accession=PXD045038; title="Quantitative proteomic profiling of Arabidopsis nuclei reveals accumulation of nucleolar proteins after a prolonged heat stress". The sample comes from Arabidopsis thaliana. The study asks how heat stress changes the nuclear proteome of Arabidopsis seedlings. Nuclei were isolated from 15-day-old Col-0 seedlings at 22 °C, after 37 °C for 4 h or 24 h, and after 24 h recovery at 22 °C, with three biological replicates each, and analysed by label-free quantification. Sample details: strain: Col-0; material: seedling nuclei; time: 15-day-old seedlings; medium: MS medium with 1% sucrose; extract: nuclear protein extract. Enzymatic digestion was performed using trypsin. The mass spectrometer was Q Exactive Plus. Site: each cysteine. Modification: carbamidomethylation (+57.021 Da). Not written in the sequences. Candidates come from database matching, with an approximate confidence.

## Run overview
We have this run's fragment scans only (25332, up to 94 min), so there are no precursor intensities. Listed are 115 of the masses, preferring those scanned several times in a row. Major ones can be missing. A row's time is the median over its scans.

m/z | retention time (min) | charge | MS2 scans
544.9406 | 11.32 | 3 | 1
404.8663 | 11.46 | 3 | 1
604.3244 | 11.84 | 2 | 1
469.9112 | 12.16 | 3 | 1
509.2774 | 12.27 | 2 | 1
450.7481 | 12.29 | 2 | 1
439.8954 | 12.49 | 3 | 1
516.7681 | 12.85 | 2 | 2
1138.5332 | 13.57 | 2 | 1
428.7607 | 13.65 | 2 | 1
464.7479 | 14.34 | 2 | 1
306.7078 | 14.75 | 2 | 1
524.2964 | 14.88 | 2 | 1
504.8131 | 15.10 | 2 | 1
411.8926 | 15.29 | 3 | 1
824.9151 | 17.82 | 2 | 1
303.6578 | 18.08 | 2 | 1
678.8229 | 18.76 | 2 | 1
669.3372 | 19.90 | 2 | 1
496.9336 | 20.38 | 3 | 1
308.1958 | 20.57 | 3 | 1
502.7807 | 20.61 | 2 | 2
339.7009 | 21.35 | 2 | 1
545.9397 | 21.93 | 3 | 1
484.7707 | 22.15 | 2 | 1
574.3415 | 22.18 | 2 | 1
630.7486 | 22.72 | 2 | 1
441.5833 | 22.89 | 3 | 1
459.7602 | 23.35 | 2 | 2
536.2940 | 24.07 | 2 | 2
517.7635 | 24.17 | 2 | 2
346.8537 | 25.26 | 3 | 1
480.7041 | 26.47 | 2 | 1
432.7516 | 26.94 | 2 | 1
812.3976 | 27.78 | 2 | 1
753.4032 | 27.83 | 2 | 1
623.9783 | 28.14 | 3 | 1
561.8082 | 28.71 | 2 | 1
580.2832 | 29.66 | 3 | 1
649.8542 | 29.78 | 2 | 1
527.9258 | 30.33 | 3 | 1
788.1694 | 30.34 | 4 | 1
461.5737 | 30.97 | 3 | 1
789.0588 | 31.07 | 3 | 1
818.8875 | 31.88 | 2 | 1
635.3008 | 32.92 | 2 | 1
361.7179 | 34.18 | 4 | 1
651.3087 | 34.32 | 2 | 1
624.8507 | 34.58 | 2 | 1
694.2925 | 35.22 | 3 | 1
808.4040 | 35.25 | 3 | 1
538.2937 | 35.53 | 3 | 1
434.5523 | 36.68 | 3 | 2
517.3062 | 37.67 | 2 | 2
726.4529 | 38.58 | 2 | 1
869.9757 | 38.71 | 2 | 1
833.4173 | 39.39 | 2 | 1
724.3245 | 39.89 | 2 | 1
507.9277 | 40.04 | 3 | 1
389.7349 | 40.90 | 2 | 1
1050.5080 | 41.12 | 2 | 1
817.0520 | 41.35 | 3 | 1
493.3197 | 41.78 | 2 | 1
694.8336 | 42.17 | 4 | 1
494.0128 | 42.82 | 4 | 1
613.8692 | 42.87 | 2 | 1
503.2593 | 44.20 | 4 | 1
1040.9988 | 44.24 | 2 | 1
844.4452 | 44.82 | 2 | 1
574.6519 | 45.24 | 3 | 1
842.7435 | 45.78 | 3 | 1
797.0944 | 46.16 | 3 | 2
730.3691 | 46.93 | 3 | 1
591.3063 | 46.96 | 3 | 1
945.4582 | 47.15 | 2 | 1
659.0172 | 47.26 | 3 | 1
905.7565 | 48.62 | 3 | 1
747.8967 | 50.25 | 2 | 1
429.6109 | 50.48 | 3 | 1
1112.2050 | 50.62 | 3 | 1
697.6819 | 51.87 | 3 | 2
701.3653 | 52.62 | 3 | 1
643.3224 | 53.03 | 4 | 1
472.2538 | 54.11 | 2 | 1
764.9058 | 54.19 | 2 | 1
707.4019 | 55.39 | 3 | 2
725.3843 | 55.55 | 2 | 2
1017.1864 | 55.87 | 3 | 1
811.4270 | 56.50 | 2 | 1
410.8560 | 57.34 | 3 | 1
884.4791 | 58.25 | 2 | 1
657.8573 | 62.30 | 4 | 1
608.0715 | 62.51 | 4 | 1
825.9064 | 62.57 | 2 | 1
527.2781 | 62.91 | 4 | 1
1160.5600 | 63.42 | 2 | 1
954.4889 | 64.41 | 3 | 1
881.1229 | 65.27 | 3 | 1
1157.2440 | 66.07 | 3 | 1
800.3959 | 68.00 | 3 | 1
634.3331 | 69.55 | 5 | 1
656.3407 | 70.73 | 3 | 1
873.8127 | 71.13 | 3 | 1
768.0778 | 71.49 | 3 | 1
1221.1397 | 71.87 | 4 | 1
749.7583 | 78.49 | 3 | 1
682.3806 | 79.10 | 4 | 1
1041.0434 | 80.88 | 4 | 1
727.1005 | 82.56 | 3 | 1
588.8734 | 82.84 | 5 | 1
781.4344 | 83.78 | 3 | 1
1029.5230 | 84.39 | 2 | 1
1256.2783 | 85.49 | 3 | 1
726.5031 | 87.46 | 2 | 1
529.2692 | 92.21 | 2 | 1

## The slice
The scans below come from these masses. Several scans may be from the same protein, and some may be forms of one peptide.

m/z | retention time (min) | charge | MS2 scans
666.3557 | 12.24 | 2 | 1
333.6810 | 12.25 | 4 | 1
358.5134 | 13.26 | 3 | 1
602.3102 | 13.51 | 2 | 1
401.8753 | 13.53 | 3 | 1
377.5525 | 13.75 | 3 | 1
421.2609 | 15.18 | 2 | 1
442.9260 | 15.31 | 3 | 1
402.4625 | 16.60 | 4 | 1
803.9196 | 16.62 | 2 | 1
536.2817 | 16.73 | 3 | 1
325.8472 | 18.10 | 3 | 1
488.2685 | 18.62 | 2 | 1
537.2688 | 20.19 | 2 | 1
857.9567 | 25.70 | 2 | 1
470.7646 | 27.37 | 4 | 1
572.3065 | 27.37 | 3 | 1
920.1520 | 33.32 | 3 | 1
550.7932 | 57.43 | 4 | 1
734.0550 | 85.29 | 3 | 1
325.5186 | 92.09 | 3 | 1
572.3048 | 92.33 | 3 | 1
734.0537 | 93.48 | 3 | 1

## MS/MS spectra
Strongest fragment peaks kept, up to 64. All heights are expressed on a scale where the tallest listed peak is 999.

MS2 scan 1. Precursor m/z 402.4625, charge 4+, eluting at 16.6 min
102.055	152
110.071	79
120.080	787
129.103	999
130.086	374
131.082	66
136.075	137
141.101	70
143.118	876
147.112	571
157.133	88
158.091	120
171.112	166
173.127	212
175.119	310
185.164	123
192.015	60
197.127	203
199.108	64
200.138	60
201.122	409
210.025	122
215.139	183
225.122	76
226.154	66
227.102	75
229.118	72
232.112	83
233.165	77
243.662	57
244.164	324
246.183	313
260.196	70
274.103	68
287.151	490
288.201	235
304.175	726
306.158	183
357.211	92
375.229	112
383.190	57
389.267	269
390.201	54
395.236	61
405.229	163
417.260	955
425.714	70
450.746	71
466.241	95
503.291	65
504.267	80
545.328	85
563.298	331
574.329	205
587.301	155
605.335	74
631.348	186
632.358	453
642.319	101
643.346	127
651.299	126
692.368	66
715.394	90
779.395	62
Peak labels: 102.055 [imm E] | 120.080 [imm F] | 129.103 [y1-H2O] | 130.086 [y1-NH3] | 147.112 [y1] | 246.183 [y2] | 287.151 [b2-NH3] | 304.175 [b2] | 357.211 [y3-H2O] | 375.229 [y3] | 389.267 [a3] | 390.201 [y6++] | 417.260 [b3] | 425.714 [y7++] | 504.267 [y4] | 587.301 [y5-CH4SO] | 643.346 [b5] | 651.299 [y5] | 715.394 [y6-CH4SO] | 779.395 [y6]
Rank 1: FRLPENAKM(+15.99)EEVK, 99%
From: 18.1 kDa class I heat shock protein (HSP18.1, P19037)

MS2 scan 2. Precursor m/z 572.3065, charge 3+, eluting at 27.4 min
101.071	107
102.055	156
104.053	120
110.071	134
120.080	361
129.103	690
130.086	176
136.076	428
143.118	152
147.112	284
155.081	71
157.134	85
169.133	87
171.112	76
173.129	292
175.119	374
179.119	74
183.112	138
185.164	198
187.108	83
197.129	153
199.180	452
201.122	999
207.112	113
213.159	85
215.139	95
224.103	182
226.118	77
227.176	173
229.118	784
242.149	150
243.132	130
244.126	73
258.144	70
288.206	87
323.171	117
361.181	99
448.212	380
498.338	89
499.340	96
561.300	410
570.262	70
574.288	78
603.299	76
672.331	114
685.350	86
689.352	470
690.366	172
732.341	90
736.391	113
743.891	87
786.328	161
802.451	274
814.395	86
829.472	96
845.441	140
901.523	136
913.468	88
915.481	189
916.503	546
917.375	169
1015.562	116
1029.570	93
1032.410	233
Peak labels: 101.071 [imm Q] | 102.055 [imm E] | 175.119 [y1] | 201.122 [a2] | 229.118 [b2] | 258.144 [int(ISG)] | 361.181 [y3] | 448.212 [y4] | 561.300 [y5] | 672.331 [y6-NH3] | 685.350 [y12-H2O++] | 689.352 [y6] | 743.891 [y13++] | 802.451 [y7] | 814.395 [b7] | 901.523 [y8] | 913.468 [b8] | 1015.562 [y9]
Rank 1: VEVEDKNVLQISGER, 99%
From: 18.1 kDa class I heat shock protein (HSP18.1, P19037)

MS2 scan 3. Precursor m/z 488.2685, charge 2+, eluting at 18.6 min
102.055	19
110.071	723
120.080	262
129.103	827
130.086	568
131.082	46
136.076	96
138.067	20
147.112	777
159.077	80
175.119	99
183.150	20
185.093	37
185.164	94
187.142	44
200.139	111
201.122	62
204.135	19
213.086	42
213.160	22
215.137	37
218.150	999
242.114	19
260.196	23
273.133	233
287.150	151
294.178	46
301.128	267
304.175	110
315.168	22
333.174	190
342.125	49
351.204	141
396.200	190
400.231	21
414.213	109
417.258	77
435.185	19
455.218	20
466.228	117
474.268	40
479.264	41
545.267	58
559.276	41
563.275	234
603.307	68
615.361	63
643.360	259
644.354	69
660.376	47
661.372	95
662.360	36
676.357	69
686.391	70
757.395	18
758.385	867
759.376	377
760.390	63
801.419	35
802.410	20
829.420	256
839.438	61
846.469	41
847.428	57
Against scan 1, the neutral mass is about 631.30 Da lighter. Shared peaks include scan 1's b2, b3, b5 and y1.
Peak labels: 102.055 [imm E] | 120.080 [imm F] | 129.103 [y1-H2O] | 130.086 [y1-NH3] | 147.112 [y1] | 200.139 [y2-H2O] | 201.122 [y2-NH3] | 218.150 [y2] | 287.150 [b2-NH3] | 304.175 [b2] | 315.168 [y3-H2O] | 333.174 [y3] | 400.231 [b3-NH3] | 417.258 [b3] | 479.264 [prec-H2O++] | 559.276 [y5] | 615.361 [a5] | 643.360 [b5] | 758.385 [b6] | 801.419 [a7] | 829.420 [b7]
Rank 1: FRLPEN(+0.98)AK, 99%
From: 18.1 kDa class I heat shock protein (HSP18.1, P19037) (or a close relative)

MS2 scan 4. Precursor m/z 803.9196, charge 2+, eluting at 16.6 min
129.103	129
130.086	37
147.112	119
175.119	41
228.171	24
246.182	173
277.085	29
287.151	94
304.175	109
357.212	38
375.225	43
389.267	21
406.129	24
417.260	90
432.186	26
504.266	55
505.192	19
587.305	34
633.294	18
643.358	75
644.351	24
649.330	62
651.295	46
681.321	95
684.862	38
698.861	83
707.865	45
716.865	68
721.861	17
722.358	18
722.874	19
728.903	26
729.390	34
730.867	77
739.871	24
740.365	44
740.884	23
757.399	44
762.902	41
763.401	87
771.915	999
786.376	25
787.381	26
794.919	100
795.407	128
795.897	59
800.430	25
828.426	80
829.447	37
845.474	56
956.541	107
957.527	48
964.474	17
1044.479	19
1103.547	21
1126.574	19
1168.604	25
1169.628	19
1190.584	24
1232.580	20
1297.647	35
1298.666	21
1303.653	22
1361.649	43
The same neutral mass as scan 1, at another charge and at about the same time. Shared peaks include that scan's b2, b3, b5, y1, y2, y3, y4 and y5.
Peak labels: 129.103 [y1-H2O] | 130.086 [y1-NH3] | 147.112 [y1] | 228.171 [y2-H2O] | 246.182 [y2] | 277.085 [int(M(+15.99)E)] | 287.151 [b2-NH3] | 304.175 [b2] | 357.212 [y3-H2O] | 375.225 [y3] | 389.267 [a3] | 406.129 [int(M(+15.99)EE)] | 417.260 [b3] | 504.266 [y4] | 505.192 [int(M(+15.99)EEV)] | 587.305 [y5-CH4SO] | 633.294 [y5-H2O] | 643.358 [b5] | 651.295 [y5] | 681.321 [b11++] | 721.861 [b12-H2O++] | 722.358 [b12-NH3++] | 730.867 [b12++] | 740.365 [b6-NH3] | 757.399 [b6] | 771.915 [prec-CH4SO++] | 794.919 [prec-H2O++] | 795.407 [prec-NH3++] | 828.426 [b7] | 956.541 [b8] | 964.474 [y8] | 1103.547 [b9] | 1126.574 [y10-CH4SO] | 1168.604 [b10-CH4SO] | 1190.584 [y10] | 1297.647 [b11-CH4SO] | 1303.653 [y11] | 1361.649 [b11]
Rank 1: FRLPENAKM(+15.99)EEVK, 99%
From: 18.1 kDa class I heat shock protein (HSP18.1, P19037)

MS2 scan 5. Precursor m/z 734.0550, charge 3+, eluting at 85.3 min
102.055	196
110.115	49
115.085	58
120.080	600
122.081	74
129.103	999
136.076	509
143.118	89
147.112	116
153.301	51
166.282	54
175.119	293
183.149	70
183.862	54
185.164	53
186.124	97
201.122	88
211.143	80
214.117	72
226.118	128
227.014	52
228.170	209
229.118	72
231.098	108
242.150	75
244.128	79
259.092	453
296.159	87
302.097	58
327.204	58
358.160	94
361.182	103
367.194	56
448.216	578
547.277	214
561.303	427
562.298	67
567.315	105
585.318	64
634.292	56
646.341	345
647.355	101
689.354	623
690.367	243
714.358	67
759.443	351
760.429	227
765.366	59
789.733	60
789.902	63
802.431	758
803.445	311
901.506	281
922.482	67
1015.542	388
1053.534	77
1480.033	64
Relative to scan 2, the neutral mass is about 485.25 Da heavier. The peaks in common include that scan's y1, y3, y4, y5, y6, y8 and y9. Shifted by that mass: scan 2's b2 to 714.358 (b6 here).
Peak labels: 102.055 [a1] | 175.119 [y1] | 186.124 [int(NV-CO)] | 201.122 [int(IS)] | 214.117 [int(NV)] | 228.170 [int(VK)] | 229.118 [int(EV)] | 231.098 [a2] | 242.150 [int(LQ)] | 244.128 [int(DK)] | 259.092 [b2] | 327.204 [int(NVL)] | 358.160 [b3] | 361.182 [y3] | 448.216 [y4] | 561.303 [y5] | 567.315 [b5-H2O] | 585.318 [b5] | 689.354 [y6] | 714.358 [b6] | 802.431 [y7] | 901.506 [y8] | 1015.542 [y9]
Rank 1: EEVKVEVEDKNVLQISGER, 99%
From: 18.1 kDa class I heat shock protein (HSP18.1, P19037)

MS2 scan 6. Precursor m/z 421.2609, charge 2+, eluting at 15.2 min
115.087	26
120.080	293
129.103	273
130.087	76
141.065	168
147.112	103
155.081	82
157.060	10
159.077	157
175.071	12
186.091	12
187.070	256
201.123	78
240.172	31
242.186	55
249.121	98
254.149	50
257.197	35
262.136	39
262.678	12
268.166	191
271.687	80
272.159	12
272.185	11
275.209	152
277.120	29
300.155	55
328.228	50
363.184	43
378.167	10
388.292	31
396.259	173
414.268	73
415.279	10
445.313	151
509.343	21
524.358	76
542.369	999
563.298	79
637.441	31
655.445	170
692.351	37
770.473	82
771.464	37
Peak labels: 129.103 [y1-H2O] | 130.087 [y1-NH3] | 147.112 [y1] | 155.081 [int(PG)] | 159.077 [a2] | 187.070 [b2] | 242.186 [int(LK)] | 257.197 [y2-H2O] | 268.166 [int(LPG)] | 271.687 [y5++] | 272.159 [a3] | 275.209 [y2] | 300.155 [b3] | 328.228 [y6++] | 388.292 [y3] | 396.259 [int(PGLK)] | 445.313 [y4] | 542.369 [y5] | 655.445 [y6] | 770.473 [y7]
Rank 1: ADLPGLKK, 99%
From: 18.1 kDa class I heat shock protein (HSP18.1, P19037) (or a close relative)

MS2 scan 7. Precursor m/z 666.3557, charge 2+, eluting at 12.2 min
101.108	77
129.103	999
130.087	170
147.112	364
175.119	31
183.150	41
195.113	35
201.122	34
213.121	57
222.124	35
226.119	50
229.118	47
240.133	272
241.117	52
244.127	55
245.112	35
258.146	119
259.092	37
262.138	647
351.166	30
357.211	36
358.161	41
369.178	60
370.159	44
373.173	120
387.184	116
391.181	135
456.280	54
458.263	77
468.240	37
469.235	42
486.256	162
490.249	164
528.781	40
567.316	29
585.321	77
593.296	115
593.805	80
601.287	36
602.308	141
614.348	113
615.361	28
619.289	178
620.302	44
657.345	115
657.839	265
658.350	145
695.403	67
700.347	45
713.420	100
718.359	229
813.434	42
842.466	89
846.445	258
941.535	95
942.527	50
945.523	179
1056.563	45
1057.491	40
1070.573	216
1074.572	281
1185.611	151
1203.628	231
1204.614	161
Peak labels: 101.108 [a1] | 129.103 [y1-H2O] | 130.087 [y1-NH3] | 147.112 [y1] | 201.122 [int(EV-CO)] | 229.118 [int(EV)] | 240.133 [b2-H2O] | 241.117 [b2-NH3] | 244.127 [y2-H2O] | 245.112 [y2-NH3] | 258.146 [b2] | 259.092 [int(EE)] | 262.138 [y2] | 351.166 [y6-NH3++] | 357.211 [b6++] | 358.161 [int(EEV)] | 369.178 [b3-H2O] | 370.159 [b3-NH3] | 373.173 [y3-H2O] | 387.184 [b3] | 391.181 [y3] | 456.280 [int(EVKV)] | 458.263 [a4] | 468.240 [b4-H2O] | 469.235 [b4-NH3] | 486.256 [b4] | 490.249 [y4] | 528.781 [y9-H2O++] | 593.296 [b10++] | 593.805 [y10-NH3++] | 601.287 [y5-H2O] | 602.308 [y10++] | 614.348 [b5] | 619.289 [y5] | 657.345 [prec-H2O++] | 657.839 [prec-NH3++] | 695.403 [b6-H2O] | 700.347 [y6-H2O] | 713.420 [b6] | 718.359 [y6] | 842.466 [b7] | 846.445 [y7] | 941.535 [b8] | 945.523 [y8] | 1056.563 [y9-H2O] | 1070.573 [b9] | 1074.572 [y9] | 1185.611 [b10] | 1203.628 [y10]
Rank 1: KEEVKVEVEDK, 99%
From: 18.1 kDa class I heat shock protein (HSP18.1, P19037)

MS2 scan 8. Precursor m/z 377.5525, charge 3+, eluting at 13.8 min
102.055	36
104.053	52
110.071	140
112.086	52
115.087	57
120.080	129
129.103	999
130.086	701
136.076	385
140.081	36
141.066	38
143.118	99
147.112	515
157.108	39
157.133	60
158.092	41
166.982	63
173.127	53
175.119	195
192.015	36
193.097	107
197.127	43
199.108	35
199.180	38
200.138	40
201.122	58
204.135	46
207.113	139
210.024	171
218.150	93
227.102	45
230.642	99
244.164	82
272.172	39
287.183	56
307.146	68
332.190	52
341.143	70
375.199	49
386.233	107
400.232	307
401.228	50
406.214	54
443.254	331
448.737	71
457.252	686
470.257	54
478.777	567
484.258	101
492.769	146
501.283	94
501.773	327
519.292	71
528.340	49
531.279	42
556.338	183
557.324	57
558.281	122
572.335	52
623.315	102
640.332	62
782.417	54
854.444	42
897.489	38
Peak labels: 102.055 [imm E] | 112.086 [imm R-NH3] | 120.080 [imm F] | 129.103 [y1-H2O] | 130.086 [y1-NH3] | 147.112 [y1] | 199.108 [int(PE-CO)] | 200.138 [y2-H2O] | 201.122 [y2-NH3] | 218.150 [y2] | 227.102 [int(PE)] | 230.642 [b3++] | 287.183 [b4++] | 332.190 [y3] | 341.143 [int(PEN)] | 400.232 [b6++] | 443.254 [b3-NH3] | 448.737 [b7-NH3++] | 457.252 [b7++] | 484.258 [b8-NH3++] | 492.769 [b8++] | 556.338 [b4-NH3] | 558.281 [y5] | 782.417 [b6-NH3]
Rank 1: RFRLPENAK, 99%
From: 18.1 kDa class I heat shock protein (HSP18.1, P19037) (or a close relative)

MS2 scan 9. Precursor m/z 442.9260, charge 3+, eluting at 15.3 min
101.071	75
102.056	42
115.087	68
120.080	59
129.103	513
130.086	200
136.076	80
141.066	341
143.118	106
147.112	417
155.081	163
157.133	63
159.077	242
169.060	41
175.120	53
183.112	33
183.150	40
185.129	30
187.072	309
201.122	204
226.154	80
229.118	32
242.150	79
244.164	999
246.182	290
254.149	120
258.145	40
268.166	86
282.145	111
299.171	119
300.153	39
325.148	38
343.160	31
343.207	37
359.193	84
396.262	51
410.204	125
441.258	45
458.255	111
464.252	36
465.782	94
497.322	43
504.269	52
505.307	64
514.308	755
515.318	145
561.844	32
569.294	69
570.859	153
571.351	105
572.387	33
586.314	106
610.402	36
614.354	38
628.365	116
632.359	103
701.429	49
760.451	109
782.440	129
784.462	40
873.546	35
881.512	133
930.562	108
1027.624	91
Relative to scan 6, the neutral mass is about 485.25 Da heavier. Shared peaks include scan 6's b2, b3 and y1. Shifted by that mass, divided by the ion's charge: that scan's y2 to 760.451 (y6 here), y3 to 873.546 (y7 here), y4 to 930.562 (y8 here), y5 to 1027.624 (y9 here), y5++ to 514.308 (y9++ here).
Peak labels: 102.056 [imm E] | 129.103 [y1-H2O] | 130.086 [y1-NH3] | 147.112 [y1] | 155.081 [int(PG)] | 159.077 [a2] | 169.060 [b2-H2O] | 187.072 [b2] | 201.122 [int(DL-CO)] | 229.118 [int(DL)] | 246.182 [y2] | 258.145 [int(KE)] | 268.166 [int(LPG)] | 282.145 [b3-H2O] | 300.153 [b3] | 343.207 [y9+++] | 396.262 [int(PGLK)] | 465.782 [y8++] | 504.269 [y4] | 505.307 [y9-H2O++] | 514.308 [y9++] | 561.844 [y10-H2O++] | 570.859 [y10++] | 614.354 [y5-H2O] | 628.365 [y11++] | 632.359 [y5] | 760.451 [y6] | 873.546 [y7] | 930.562 [y8] | 1027.624 [y9]
Rank 1: ADLPGLKKEEVK, 99%
From: 18.1 kDa class I heat shock protein (HSP18.1, P19037) (or a close relative)

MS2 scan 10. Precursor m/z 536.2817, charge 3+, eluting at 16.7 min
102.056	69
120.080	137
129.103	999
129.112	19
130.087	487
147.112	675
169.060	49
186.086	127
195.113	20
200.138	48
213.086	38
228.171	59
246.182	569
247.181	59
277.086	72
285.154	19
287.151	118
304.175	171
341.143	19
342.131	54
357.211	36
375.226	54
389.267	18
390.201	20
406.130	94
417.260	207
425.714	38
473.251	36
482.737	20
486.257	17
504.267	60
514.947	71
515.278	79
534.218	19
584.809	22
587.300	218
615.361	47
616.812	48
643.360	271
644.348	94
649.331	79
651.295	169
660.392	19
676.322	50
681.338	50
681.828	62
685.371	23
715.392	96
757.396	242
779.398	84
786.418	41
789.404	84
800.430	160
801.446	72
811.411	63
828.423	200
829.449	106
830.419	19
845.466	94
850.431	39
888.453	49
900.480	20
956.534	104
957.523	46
Same neutral mass as scan 4, at another charge and at about the same time. Shared peaks include that scan's b6, b7, b8, y1, y2, y3, y4 and y5.
Peak labels: 102.056 [imm E] | 120.080 [imm F] | 129.103 [y1-H2O] | 129.112 [imm R] | 130.087 [y1-NH3] | 147.112 [y1] | 186.086 [int(NA)] | 200.138 [int(AK)] | 228.171 [y2-H2O] | 246.182 [y2] | 277.086 [int(M(+15.99)E)] | 287.151 [b2-NH3] | 304.175 [b2] | 341.143 [int(PEN)] | 357.211 [y3-H2O] | 375.226 [y3] | 389.267 [a3] | 390.201 [y6++] | 417.260 [b3] | 425.714 [y7++] | 482.737 [y8++] | 486.257 [y4-H2O] | 504.267 [y4] | 514.947 [prec-CH4SO+++] | 515.278 [prec-CH4SO+++ isotope] | 534.218 [int(KM(+15.99)EE)] | 587.300 [y5-CH4SO] | 615.361 [a5] | 616.812 [b10++] | 643.360 [b5] | 651.295 [y5] | 681.338 [b11++] | 715.392 [y6-CH4SO] | 757.396 [b6] | 779.398 [y6] | 811.411 [b7-NH3] | 828.423 [b7] | 850.431 [y7] | 900.480 [y8-CH4SO] | 956.534 [b8]
Rank 1: FRLPENAKM(+15.99)EEVK, 99%
From: 18.1 kDa class I heat shock protein (HSP18.1, P19037)

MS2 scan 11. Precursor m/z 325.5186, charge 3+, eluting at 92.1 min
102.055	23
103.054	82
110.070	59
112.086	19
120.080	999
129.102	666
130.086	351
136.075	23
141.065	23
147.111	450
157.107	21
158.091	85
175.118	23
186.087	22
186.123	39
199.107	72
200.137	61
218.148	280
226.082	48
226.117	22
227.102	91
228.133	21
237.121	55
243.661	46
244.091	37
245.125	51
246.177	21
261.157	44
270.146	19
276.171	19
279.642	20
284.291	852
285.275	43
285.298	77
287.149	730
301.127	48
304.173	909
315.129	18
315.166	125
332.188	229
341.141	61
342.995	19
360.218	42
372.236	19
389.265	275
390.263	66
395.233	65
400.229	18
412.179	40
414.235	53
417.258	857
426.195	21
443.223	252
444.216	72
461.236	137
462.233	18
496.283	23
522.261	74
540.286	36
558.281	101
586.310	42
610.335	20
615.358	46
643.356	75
Against scan 3, this peptide measures about 0.99 Da lighter. Shared peaks include scan 3's b2, b3, b5, y1 and y2. Shifted by that mass: scan 3's y3 to 332.188, y5 to 558.281.
Peak labels: 102.055 [imm E] | 112.086 [imm R-NH3] | 120.080 [imm F] | 129.102 [y1-H2O] | 130.086 [y1-NH3] | 147.111 [y1] | 158.091 [int(NA-CO)] | 186.087 [int(NA)] | 199.107 [int(PE-CO)] | 200.137 [y2-H2O] | 218.148 [y2] | 226.082 [int(EN-H2O)] | 227.102 [int(PE)] | 244.091 [int(EN)] | 279.642 [y5++] | 287.149 [b2-NH3] | 304.173 [b2] | 315.129 [int(ENA)] | 315.166 [y3-NH3] | 332.188 [y3] | 341.141 [int(PEN)] | 389.265 [a3] | 400.229 [b3-NH3] | 412.179 [int(PENA)] | 414.235 [y7++] | 417.258 [b3] | 443.223 [y4-H2O] | 461.236 [y4] | 496.283 [int(RLPE)] | 558.281 [y5] | 615.358 [a5] | 643.356 [b5]
Rank 1: FRLPENAK, 99%
From: 18.1 kDa class I heat shock protein (HSP18.1, P19037) (or a close relative)

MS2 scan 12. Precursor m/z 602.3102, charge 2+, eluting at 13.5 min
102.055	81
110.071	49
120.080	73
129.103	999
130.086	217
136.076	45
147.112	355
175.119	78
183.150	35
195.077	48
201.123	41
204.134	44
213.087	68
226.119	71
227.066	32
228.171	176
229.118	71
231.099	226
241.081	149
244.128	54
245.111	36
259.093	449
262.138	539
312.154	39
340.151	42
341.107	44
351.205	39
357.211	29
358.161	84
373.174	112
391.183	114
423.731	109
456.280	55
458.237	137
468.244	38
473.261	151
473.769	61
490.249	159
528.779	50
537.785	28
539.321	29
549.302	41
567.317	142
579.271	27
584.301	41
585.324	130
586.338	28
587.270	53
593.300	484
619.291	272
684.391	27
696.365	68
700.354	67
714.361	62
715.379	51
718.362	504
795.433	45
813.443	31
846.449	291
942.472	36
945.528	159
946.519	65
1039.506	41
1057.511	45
Against scan 7, the neutral mass is about 128.09 Da lighter. The peaks in common include that scan's y1, y2, y3, y4, y5, y6, y7 and y8. Moved by the same mass: scan 7's b3 to 259.093 (b2 here), b4 to 358.161 (b3 here), b6 to 585.324 (b5 here), b7 to 714.361 (b6 here), b8 to 813.443 (b7 here).
Peak labels: 102.055 [a1] | 129.103 [y1-H2O] | 130.086 [y1-NH3] | 147.112 [y1] | 201.123 [int(EV-CO)] | 228.171 [int(VK)] | 229.118 [int(EV)] | 231.099 [a2] | 241.081 [b2-H2O] | 244.128 [y2-H2O] | 245.111 [y2-NH3] | 259.093 [b2] | 262.138 [y2] | 340.151 [b3-H2O] | 357.211 [int(EVK)] | 358.161 [b3] | 373.174 [y3-H2O] | 391.183 [y3] | 423.731 [y7++] | 456.280 [int(EVKV)] | 468.244 [b4-H2O] | 473.261 [y8++] | 490.249 [y4] | 528.779 [y9-H2O++] | 537.785 [y9++] | 567.317 [b5-H2O] | 585.324 [b5] | 593.300 [prec-H2O++] | 619.291 [y5] | 696.365 [b6-H2O] | 700.354 [y6-H2O] | 714.361 [b6] | 718.362 [y6] | 795.433 [b7-H2O] | 813.443 [b7] | 846.449 [y7] | 942.472 [b8] | 945.528 [y8] | 1039.506 [b9-H2O] | 1057.511 [b9]
Rank 1: EEVKVEVEDK, 99%
From: 18.1 kDa class I heat shock protein (HSP18.1, P19037)

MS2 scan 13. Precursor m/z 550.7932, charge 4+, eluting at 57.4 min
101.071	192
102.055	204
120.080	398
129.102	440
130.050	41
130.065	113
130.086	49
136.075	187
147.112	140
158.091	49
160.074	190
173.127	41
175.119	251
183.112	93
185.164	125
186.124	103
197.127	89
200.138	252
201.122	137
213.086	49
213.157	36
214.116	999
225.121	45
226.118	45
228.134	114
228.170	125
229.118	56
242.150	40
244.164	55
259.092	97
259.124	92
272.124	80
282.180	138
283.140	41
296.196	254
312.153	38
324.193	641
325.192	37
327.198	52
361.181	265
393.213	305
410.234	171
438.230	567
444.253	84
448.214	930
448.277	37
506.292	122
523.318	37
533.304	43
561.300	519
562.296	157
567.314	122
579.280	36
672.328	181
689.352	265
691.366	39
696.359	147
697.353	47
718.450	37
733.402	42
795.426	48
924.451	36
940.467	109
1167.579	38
Same neutral mass as scan 5, at another charge, but 28 min earlier. Recurring here: scan 5's b2, y1, y3, y4, y5 and y6.
Peak labels: 101.071 [imm Q] | 102.055 [a1] | 158.091 [y1-NH3] | 175.119 [y1] | 259.092 [b2] | 361.181 [y3] | 393.213 [y7-NH3++] | 448.214 [y4] | 561.300 [y5] | 567.314 [b5-H2O] | 672.328 [y6-NH3] | 689.352 [y6] | 696.359 [b6-H2O] | 795.426 [b7-H2O] | 1167.579 [b10-H2O]
Rank 1: EEVKVEVEDKNVLQISGER, 90%
From: 18.1 kDa class I heat shock protein (HSP18.1, P19037)

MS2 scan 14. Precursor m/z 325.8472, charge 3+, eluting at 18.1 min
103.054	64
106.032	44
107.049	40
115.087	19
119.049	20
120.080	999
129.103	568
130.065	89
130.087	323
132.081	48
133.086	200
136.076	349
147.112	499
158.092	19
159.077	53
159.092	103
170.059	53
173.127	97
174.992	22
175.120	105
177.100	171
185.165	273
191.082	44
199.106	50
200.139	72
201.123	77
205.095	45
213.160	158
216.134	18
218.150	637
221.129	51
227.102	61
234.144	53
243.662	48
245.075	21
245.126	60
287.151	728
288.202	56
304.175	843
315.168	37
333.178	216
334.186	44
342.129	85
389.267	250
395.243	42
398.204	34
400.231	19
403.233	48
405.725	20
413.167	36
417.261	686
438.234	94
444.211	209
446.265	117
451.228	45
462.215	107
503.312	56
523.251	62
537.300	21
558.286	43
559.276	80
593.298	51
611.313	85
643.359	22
The same neutral mass as scan 3, at another charge. Shared peaks include that scan's b2, b3, b5, y1, y2, y3 and y5.
Peak labels: 120.080 [imm F] | 129.103 [y1-H2O] | 130.087 [y1-NH3] | 147.112 [y1] | 199.106 [int(PE-CO)] | 200.139 [y2-H2O] | 201.123 [y2-NH3] | 218.150 [y2] | 227.102 [int(PE)] | 245.075 [int(EN(+0.98))] | 287.151 [b2-NH3] | 304.175 [b2] | 315.168 [y3-H2O] | 333.178 [y3] | 342.129 [int(PEN(+0.98))] | 389.267 [a3] | 400.231 [b3-NH3] | 405.725 [y7-H2O++] | 413.167 [int(PEN(+0.98)A)] | 417.261 [b3] | 444.211 [y4-H2O] | 462.215 [y4] | 559.276 [y5] | 643.359 [b5]
Rank 1: FRLPEN(+0.98)AK, 99%
From: 18.1 kDa class I heat shock protein (HSP18.1, P19037) (or a close relative)

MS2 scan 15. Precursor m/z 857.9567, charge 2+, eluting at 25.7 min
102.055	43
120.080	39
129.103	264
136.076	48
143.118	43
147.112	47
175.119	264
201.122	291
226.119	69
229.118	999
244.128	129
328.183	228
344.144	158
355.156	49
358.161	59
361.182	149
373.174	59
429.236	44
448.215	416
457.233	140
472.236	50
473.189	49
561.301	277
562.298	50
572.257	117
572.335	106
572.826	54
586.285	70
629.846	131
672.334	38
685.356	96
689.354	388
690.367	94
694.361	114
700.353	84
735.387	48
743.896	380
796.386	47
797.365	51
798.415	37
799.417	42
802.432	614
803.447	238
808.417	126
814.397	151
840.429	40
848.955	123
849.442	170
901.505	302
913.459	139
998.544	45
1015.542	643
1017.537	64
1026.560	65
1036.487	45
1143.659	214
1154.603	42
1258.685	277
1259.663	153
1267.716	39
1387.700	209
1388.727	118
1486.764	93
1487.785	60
Same neutral mass as scan 2, in a different charge state, but 2 min earlier. Shared peaks include scan 2's y3, y4, y5, y6, y7, y8, y9 and y13++.
Peak labels: 102.055 [imm E] | 175.119 [y1] | 201.122 [a2] | 229.118 [b2] | 244.128 [int(DK)] | 328.183 [b3] | 344.144 [int(VED)] | 358.161 [int(EVE)] | 361.182 [y3] | 373.174 [int(EDK)] | 429.236 [a4] | 448.215 [y4] | 457.233 [b4] | 472.236 [int(VEDK)] | 473.189 [int(EVED)] | 561.301 [y5] | 572.257 [b5] | 572.335 [y10++] | 629.846 [y11++] | 672.334 [y6-NH3] | 685.356 [y12-H2O++] | 689.354 [y6] | 694.361 [y12++] | 700.353 [b6] | 735.387 [y13-NH3++] | 743.896 [y13++] | 796.386 [b7-H2O] | 797.365 [b7-NH3] | 799.417 [y14-H2O++] | 802.432 [y7] | 808.417 [y14++] | 814.397 [b7] | 848.955 [prec-H2O++] | 849.442 [prec-NH3++] | 901.505 [y8] | 913.459 [b8] | 998.544 [y9-NH3] | 1015.542 [y9] | 1026.560 [b9] | 1143.659 [y10] | 1154.603 [b10] | 1258.685 [y11] | 1387.700 [y12] | 1486.764 [y13]
Rank 1: VEVEDKNVLQISGER, 99%
From: 18.1 kDa class I heat shock protein (HSP18.1, P19037)

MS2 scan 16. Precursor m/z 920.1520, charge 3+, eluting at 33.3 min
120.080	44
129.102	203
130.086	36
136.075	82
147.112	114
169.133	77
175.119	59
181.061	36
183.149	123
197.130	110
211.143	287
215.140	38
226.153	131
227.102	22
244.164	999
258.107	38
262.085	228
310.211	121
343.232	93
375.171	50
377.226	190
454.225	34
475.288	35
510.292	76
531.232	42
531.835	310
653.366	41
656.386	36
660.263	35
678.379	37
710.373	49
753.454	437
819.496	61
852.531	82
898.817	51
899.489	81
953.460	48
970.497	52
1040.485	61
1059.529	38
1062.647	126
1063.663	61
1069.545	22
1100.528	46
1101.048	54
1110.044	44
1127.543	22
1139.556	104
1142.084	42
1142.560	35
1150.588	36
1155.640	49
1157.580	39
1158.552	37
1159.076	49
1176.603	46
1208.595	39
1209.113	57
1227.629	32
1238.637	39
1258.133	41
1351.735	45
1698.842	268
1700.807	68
Peak labels: 129.102 [y1-H2O] | 130.086 [y1-NH3] | 147.112 [y1] | 183.149 [a2] | 211.143 [b2] | 226.153 [y2-H2O] | 244.164 [y2] | 343.232 [y3] | 454.225 [b4] | 653.366 [b6] | 898.817 [prec-CH4SO+++] | 1100.528 [b20-H2O++] | 1159.076 [b21++] | 1208.595 [b22++] | 1258.133 [b23++]
Rank 1: LPENAKM(+15.99)EEVKATM(+15.99)ENGVLTVVVPK, 90%
From: 18.1 kDa class I heat shock protein (HSP18.1, P19037)

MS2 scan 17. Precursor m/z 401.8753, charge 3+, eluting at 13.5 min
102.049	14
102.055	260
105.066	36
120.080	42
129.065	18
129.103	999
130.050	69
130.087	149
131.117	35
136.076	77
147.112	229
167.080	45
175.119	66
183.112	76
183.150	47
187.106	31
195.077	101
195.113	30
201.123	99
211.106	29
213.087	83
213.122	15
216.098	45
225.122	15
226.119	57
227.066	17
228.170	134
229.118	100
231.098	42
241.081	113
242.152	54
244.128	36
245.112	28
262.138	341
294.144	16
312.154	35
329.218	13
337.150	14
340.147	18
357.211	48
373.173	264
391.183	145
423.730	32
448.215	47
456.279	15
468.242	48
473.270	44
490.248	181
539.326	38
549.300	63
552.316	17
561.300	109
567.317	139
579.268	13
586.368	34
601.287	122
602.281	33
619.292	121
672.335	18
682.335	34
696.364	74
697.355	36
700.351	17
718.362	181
The same neutral mass as scan 12, at another charge and at about the same time. The peaks in common include that scan's y1, y2, y3, y4, y5, y6, y7++ and y8++.
Peak labels: 102.055 [a1] | 129.103 [y1-H2O] | 130.087 [y1-NH3] | 147.112 [y1] | 201.123 [int(EV-CO)] | 211.106 [int(EV-H2O)] | 228.170 [int(VK)] | 229.118 [int(EV)] | 231.098 [a2] | 241.081 [b2-H2O] | 244.128 [y2-H2O] | 245.112 [y2-NH3] | 262.138 [y2] | 340.147 [b3-H2O] | 357.211 [int(EVK)] | 373.173 [y3-H2O] | 391.183 [y3] | 423.730 [y7++] | 456.279 [int(EVKV)] | 468.242 [b4-H2O] | 473.270 [y8++] | 490.248 [y4] | 567.317 [b5-H2O] | 601.287 [y5-H2O] | 619.292 [y5] | 696.364 [b6-H2O] | 700.351 [y6-H2O] | 718.362 [y6]
Rank 1: EEVKVEVEDK, 99%
From: 18.1 kDa class I heat shock protein (HSP18.1, P19037)

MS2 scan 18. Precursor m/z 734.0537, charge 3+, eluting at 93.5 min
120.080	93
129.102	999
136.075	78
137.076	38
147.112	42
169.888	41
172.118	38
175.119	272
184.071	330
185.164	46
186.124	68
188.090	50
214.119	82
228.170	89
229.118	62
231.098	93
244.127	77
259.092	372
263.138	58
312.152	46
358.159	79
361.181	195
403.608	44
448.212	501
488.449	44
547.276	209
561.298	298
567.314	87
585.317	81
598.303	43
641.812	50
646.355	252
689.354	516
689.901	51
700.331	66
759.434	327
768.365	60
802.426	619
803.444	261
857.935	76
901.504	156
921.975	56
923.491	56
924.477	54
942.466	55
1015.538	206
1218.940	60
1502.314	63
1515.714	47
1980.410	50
The same precursor as scan 5, but 8 min later. Recurring here: that scan's y1, y3, y4, y5, y6, y7, y8 and y9.
Peak labels: 175.119 [y1] | 186.124 [int(NV-CO)] | 214.119 [int(NV)] | 228.170 [int(VK)] | 229.118 [int(EV)] | 231.098 [a2] | 244.127 [int(DK)] | 259.092 [b2] | 358.159 [b3] | 361.181 [y3] | 448.212 [y4] | 561.298 [y5] | 567.314 [b5-H2O] | 585.317 [b5] | 641.812 [b11-NH3++] | 689.354 [y6] | 802.426 [y7] | 857.935 [y15++] | 901.504 [y8] | 921.975 [y16++] | 924.477 [b8-H2O] | 942.466 [b8] | 1015.538 [y9]
Rank 1: EEVKVEVEDKNVLQISGER, 99%
From: 18.1 kDa class I heat shock protein (HSP18.1, P19037)

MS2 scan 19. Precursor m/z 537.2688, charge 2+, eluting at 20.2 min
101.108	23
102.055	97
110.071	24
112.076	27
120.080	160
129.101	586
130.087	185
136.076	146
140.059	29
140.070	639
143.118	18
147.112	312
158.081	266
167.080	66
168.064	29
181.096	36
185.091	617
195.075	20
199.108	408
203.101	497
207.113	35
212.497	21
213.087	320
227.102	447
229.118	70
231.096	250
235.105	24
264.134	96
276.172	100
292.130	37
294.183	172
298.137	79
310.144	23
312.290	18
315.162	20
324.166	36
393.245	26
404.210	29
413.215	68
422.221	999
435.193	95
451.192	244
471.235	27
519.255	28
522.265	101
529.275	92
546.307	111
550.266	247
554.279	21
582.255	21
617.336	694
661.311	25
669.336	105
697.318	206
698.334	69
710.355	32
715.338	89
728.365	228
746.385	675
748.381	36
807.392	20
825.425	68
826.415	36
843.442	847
Peak labels: 101.108 [imm K] | 102.055 [a1] | 110.071 [imm H] | 120.080 [imm F] | 129.101 [y1-H2O] | 130.087 [y1-NH3] | 147.112 [y1] | 181.096 [int(TP-H2O)] | 199.108 [int(TP)] | 203.101 [a2] | 213.087 [b2-H2O] | 227.102 [int(PE)] | 231.096 [b2] | 276.172 [y2-H2O] | 294.183 [y2] | 298.137 [int(PEA)] | 310.144 [b3-H2O] | 324.166 [int(AH(+15.99)V)] | 393.245 [y3] | 413.215 [y7-H2O++] | 422.221 [y7++] | 451.192 [int(PEAH(+15.99))] | 471.235 [int(AH(+15.99)VF)] | 529.275 [y4-NH3] | 546.307 [y4] | 617.336 [y5] | 728.365 [y6-H2O] | 746.385 [y6] | 825.425 [y7-H2O] | 826.415 [y7-NH3] | 843.442 [y7]
Rank 1: ETPEAH(+15.99)VFK, 90%
From: 18.1 kDa class I heat shock protein (HSP18.1, P19037) (or a close relative)

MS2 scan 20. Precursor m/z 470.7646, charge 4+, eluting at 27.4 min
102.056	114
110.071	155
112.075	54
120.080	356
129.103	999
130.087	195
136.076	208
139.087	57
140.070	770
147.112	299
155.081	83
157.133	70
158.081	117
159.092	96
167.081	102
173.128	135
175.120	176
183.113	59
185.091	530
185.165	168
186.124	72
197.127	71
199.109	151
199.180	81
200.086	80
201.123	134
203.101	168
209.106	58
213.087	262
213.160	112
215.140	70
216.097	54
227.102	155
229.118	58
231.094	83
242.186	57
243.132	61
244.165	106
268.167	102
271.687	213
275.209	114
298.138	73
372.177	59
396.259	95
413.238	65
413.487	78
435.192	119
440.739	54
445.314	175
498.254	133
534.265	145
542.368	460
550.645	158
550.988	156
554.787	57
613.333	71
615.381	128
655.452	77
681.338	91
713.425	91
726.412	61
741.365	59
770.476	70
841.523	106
Relative to scan 6, the neutral mass is about 1038.52 Da heavier. Recurring here: that scan's y1, y2, y4, y5, y5++, y6 and y7.
Peak labels: 102.056 [a1] | 110.071 [imm H] | 120.080 [imm F] | 129.103 [y1-H2O] | 130.087 [y1-NH3] | 147.112 [y1] | 203.101 [a2] | 213.087 [b2-H2O] | 231.094 [b2] | 268.167 [int(LPG)] | 271.687 [y5++] | 275.209 [y2] | 396.259 [int(PGLK)] | 413.238 [y15++++] | 413.487 [y15++++ isotope] | 445.314 [y4] | 498.254 [b14+++] | 534.265 [int(PEAHV)] | 542.368 [y5] | 550.645 [y15+++] | 655.452 [y6] | 681.338 [int(PEAHVF)] | 770.476 [y7] | 841.523 [y8]
Rank 1: ETPEAHVFKADLPGLKK, 99%
From: 18.1 kDa class I heat shock protein (HSP18.1, P19037) (or a close relative)

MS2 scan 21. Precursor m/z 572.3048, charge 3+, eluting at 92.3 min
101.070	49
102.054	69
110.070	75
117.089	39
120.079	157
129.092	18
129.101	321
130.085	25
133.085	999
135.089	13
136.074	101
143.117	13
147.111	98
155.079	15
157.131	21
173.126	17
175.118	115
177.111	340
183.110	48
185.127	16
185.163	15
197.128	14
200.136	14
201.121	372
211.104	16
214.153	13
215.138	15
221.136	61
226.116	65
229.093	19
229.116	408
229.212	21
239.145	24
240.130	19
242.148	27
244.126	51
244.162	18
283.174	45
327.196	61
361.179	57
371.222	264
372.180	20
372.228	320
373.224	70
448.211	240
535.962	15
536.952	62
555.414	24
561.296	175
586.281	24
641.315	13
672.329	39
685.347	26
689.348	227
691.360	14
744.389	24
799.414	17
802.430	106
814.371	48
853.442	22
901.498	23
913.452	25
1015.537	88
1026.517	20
The same precursor as scan 2, but 65 min later. Shared peaks include scan 2's b2, b8, y1, y3, y4, y5 and y6.
Peak labels: 101.070 [imm Q] | 102.054 [imm E] | 175.118 [y1] | 201.121 [a2] | 211.104 [b2-H2O] | 229.116 [b2] | 361.179 [y3] | 448.211 [y4] | 561.296 [y5] | 672.329 [y6-NH3] | 685.347 [y12-H2O++] | 689.348 [y6] | 799.414 [y14-H2O++] | 802.430 [y7] | 901.498 [y8] | 913.452 [b8] | 1015.537 [y9]
Rank 1: VEVEDKNVLQISGER, 99%
From: 18.1 kDa class I heat shock protein (HSP18.1, P19037)

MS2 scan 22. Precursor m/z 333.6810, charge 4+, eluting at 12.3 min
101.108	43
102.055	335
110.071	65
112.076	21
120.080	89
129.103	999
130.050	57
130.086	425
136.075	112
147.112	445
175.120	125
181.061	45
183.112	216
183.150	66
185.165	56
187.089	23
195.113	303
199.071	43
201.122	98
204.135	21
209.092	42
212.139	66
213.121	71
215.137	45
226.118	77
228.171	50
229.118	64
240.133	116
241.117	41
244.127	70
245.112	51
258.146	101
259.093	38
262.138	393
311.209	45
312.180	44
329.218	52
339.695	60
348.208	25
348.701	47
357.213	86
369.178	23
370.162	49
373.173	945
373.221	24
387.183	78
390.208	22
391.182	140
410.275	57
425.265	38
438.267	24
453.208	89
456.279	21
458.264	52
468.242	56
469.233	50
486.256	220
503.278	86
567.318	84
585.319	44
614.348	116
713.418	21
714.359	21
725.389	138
Same neutral mass as scan 7, in a different charge state and at about the same time. Recurring here: scan 7's b3, b4, b5, b6, b6++, y1, y2 and y3.
Peak labels: 101.108 [a1] | 102.055 [imm E] | 129.103 [y1-H2O] | 130.086 [y1-NH3] | 147.112 [y1] | 187.089 [y3-H2O++] | 201.122 [int(EV-CO)] | 228.171 [int(VK)] | 229.118 [int(EV)] | 240.133 [b2-H2O] | 241.117 [b2-NH3] | 244.127 [y2-H2O] | 245.112 [y2-NH3] | 258.146 [b2] | 259.093 [int(EE)] | 262.138 [y2] | 348.208 [b6-H2O++] | 348.701 [b6-NH3++] | 357.213 [b6++] | 369.178 [b3-H2O] | 370.162 [b3-NH3] | 373.173 [y3-H2O] | 387.183 [b3] | 391.182 [y3] | 456.279 [int(EVKV)] | 468.242 [b4-H2O] | 469.233 [b4-NH3] | 486.256 [b4] | 614.348 [b5] | 713.418 [b6]
Rank 1: KEEVKVEVEDK, 99%
From: 18.1 kDa class I heat shock protein (HSP18.1, P19037)

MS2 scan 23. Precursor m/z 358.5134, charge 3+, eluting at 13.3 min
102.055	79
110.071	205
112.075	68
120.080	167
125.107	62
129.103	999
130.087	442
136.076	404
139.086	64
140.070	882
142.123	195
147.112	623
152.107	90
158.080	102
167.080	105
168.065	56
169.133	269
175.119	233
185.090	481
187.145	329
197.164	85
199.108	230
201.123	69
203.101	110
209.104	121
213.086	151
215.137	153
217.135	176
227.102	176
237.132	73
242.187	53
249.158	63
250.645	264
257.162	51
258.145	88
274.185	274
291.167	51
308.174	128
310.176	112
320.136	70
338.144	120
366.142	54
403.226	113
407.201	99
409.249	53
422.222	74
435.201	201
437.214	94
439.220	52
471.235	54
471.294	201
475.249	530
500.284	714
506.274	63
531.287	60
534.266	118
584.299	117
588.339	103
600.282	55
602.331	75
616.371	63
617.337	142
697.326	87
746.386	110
Peak labels: none
Rank 1: unidentified

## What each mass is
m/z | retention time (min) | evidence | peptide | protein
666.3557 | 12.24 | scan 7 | KEEVKVEVEDK | HSP18.1
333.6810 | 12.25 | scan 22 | KEEVKVEVEDK | HSP18.1
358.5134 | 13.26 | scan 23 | not assigned | -
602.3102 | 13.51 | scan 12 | EEVKVEVEDK | HSP18.1
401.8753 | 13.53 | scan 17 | EEVKVEVEDK | HSP18.1
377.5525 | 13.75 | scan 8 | RFRLPENAK | HSP18.1 (or a close relative)
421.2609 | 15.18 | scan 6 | ADLPGLKK | HSP18.1 (or a close relative)
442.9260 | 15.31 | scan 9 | ADLPGLKKEEVK | HSP18.1 (or a close relative)
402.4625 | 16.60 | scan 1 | FRLPENAKM(+15.99)EEVK | HSP18.1
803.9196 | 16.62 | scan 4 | FRLPENAKM(+15.99)EEVK | HSP18.1
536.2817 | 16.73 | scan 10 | FRLPENAKM(+15.99)EEVK | HSP18.1
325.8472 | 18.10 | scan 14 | FRLPEN(+0.98)AK | HSP18.1 (or a close relative)
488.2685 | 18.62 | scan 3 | FRLPEN(+0.98)AK | HSP18.1 (or a close relative)
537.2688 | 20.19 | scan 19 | ETPEAH(+15.99)VFK | HSP18.1 (or a close relative)
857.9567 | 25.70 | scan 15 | VEVEDKNVLQISGER | HSP18.1
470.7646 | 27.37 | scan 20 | ETPEAHVFKADLPGLKK | HSP18.1 (or a close relative)
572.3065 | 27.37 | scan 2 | VEVEDKNVLQISGER | HSP18.1
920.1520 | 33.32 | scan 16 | LPENAKM(+15.99)EEVKATM(+15.99)ENGVLTVVVPK | HSP18.1
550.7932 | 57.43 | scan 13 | EEVKVEVEDKNVLQISGER | HSP18.1
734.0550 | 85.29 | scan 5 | EEVKVEVEDKNVLQISGER | HSP18.1
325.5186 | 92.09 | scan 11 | FRLPENAK | HSP18.1 (or a close relative)
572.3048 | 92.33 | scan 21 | VEVEDKNVLQISGER | HSP18.1
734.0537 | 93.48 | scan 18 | EEVKVEVEDKNVLQISGER | HSP18.1

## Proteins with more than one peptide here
- Scans 1, 2, 3, 4, 5, 6, 7, 8, 9, 10, 11, 12, 13, 14, 15, 16, 17, 18, 19, 20, 21 and 22: 12 peptides of 18.1 kDa class I heat shock protein (HSP18.1, P19037). These scans cover residues 58-93 and 117-144 of its 161 residues. 6 of the peptides could also come from a close relative.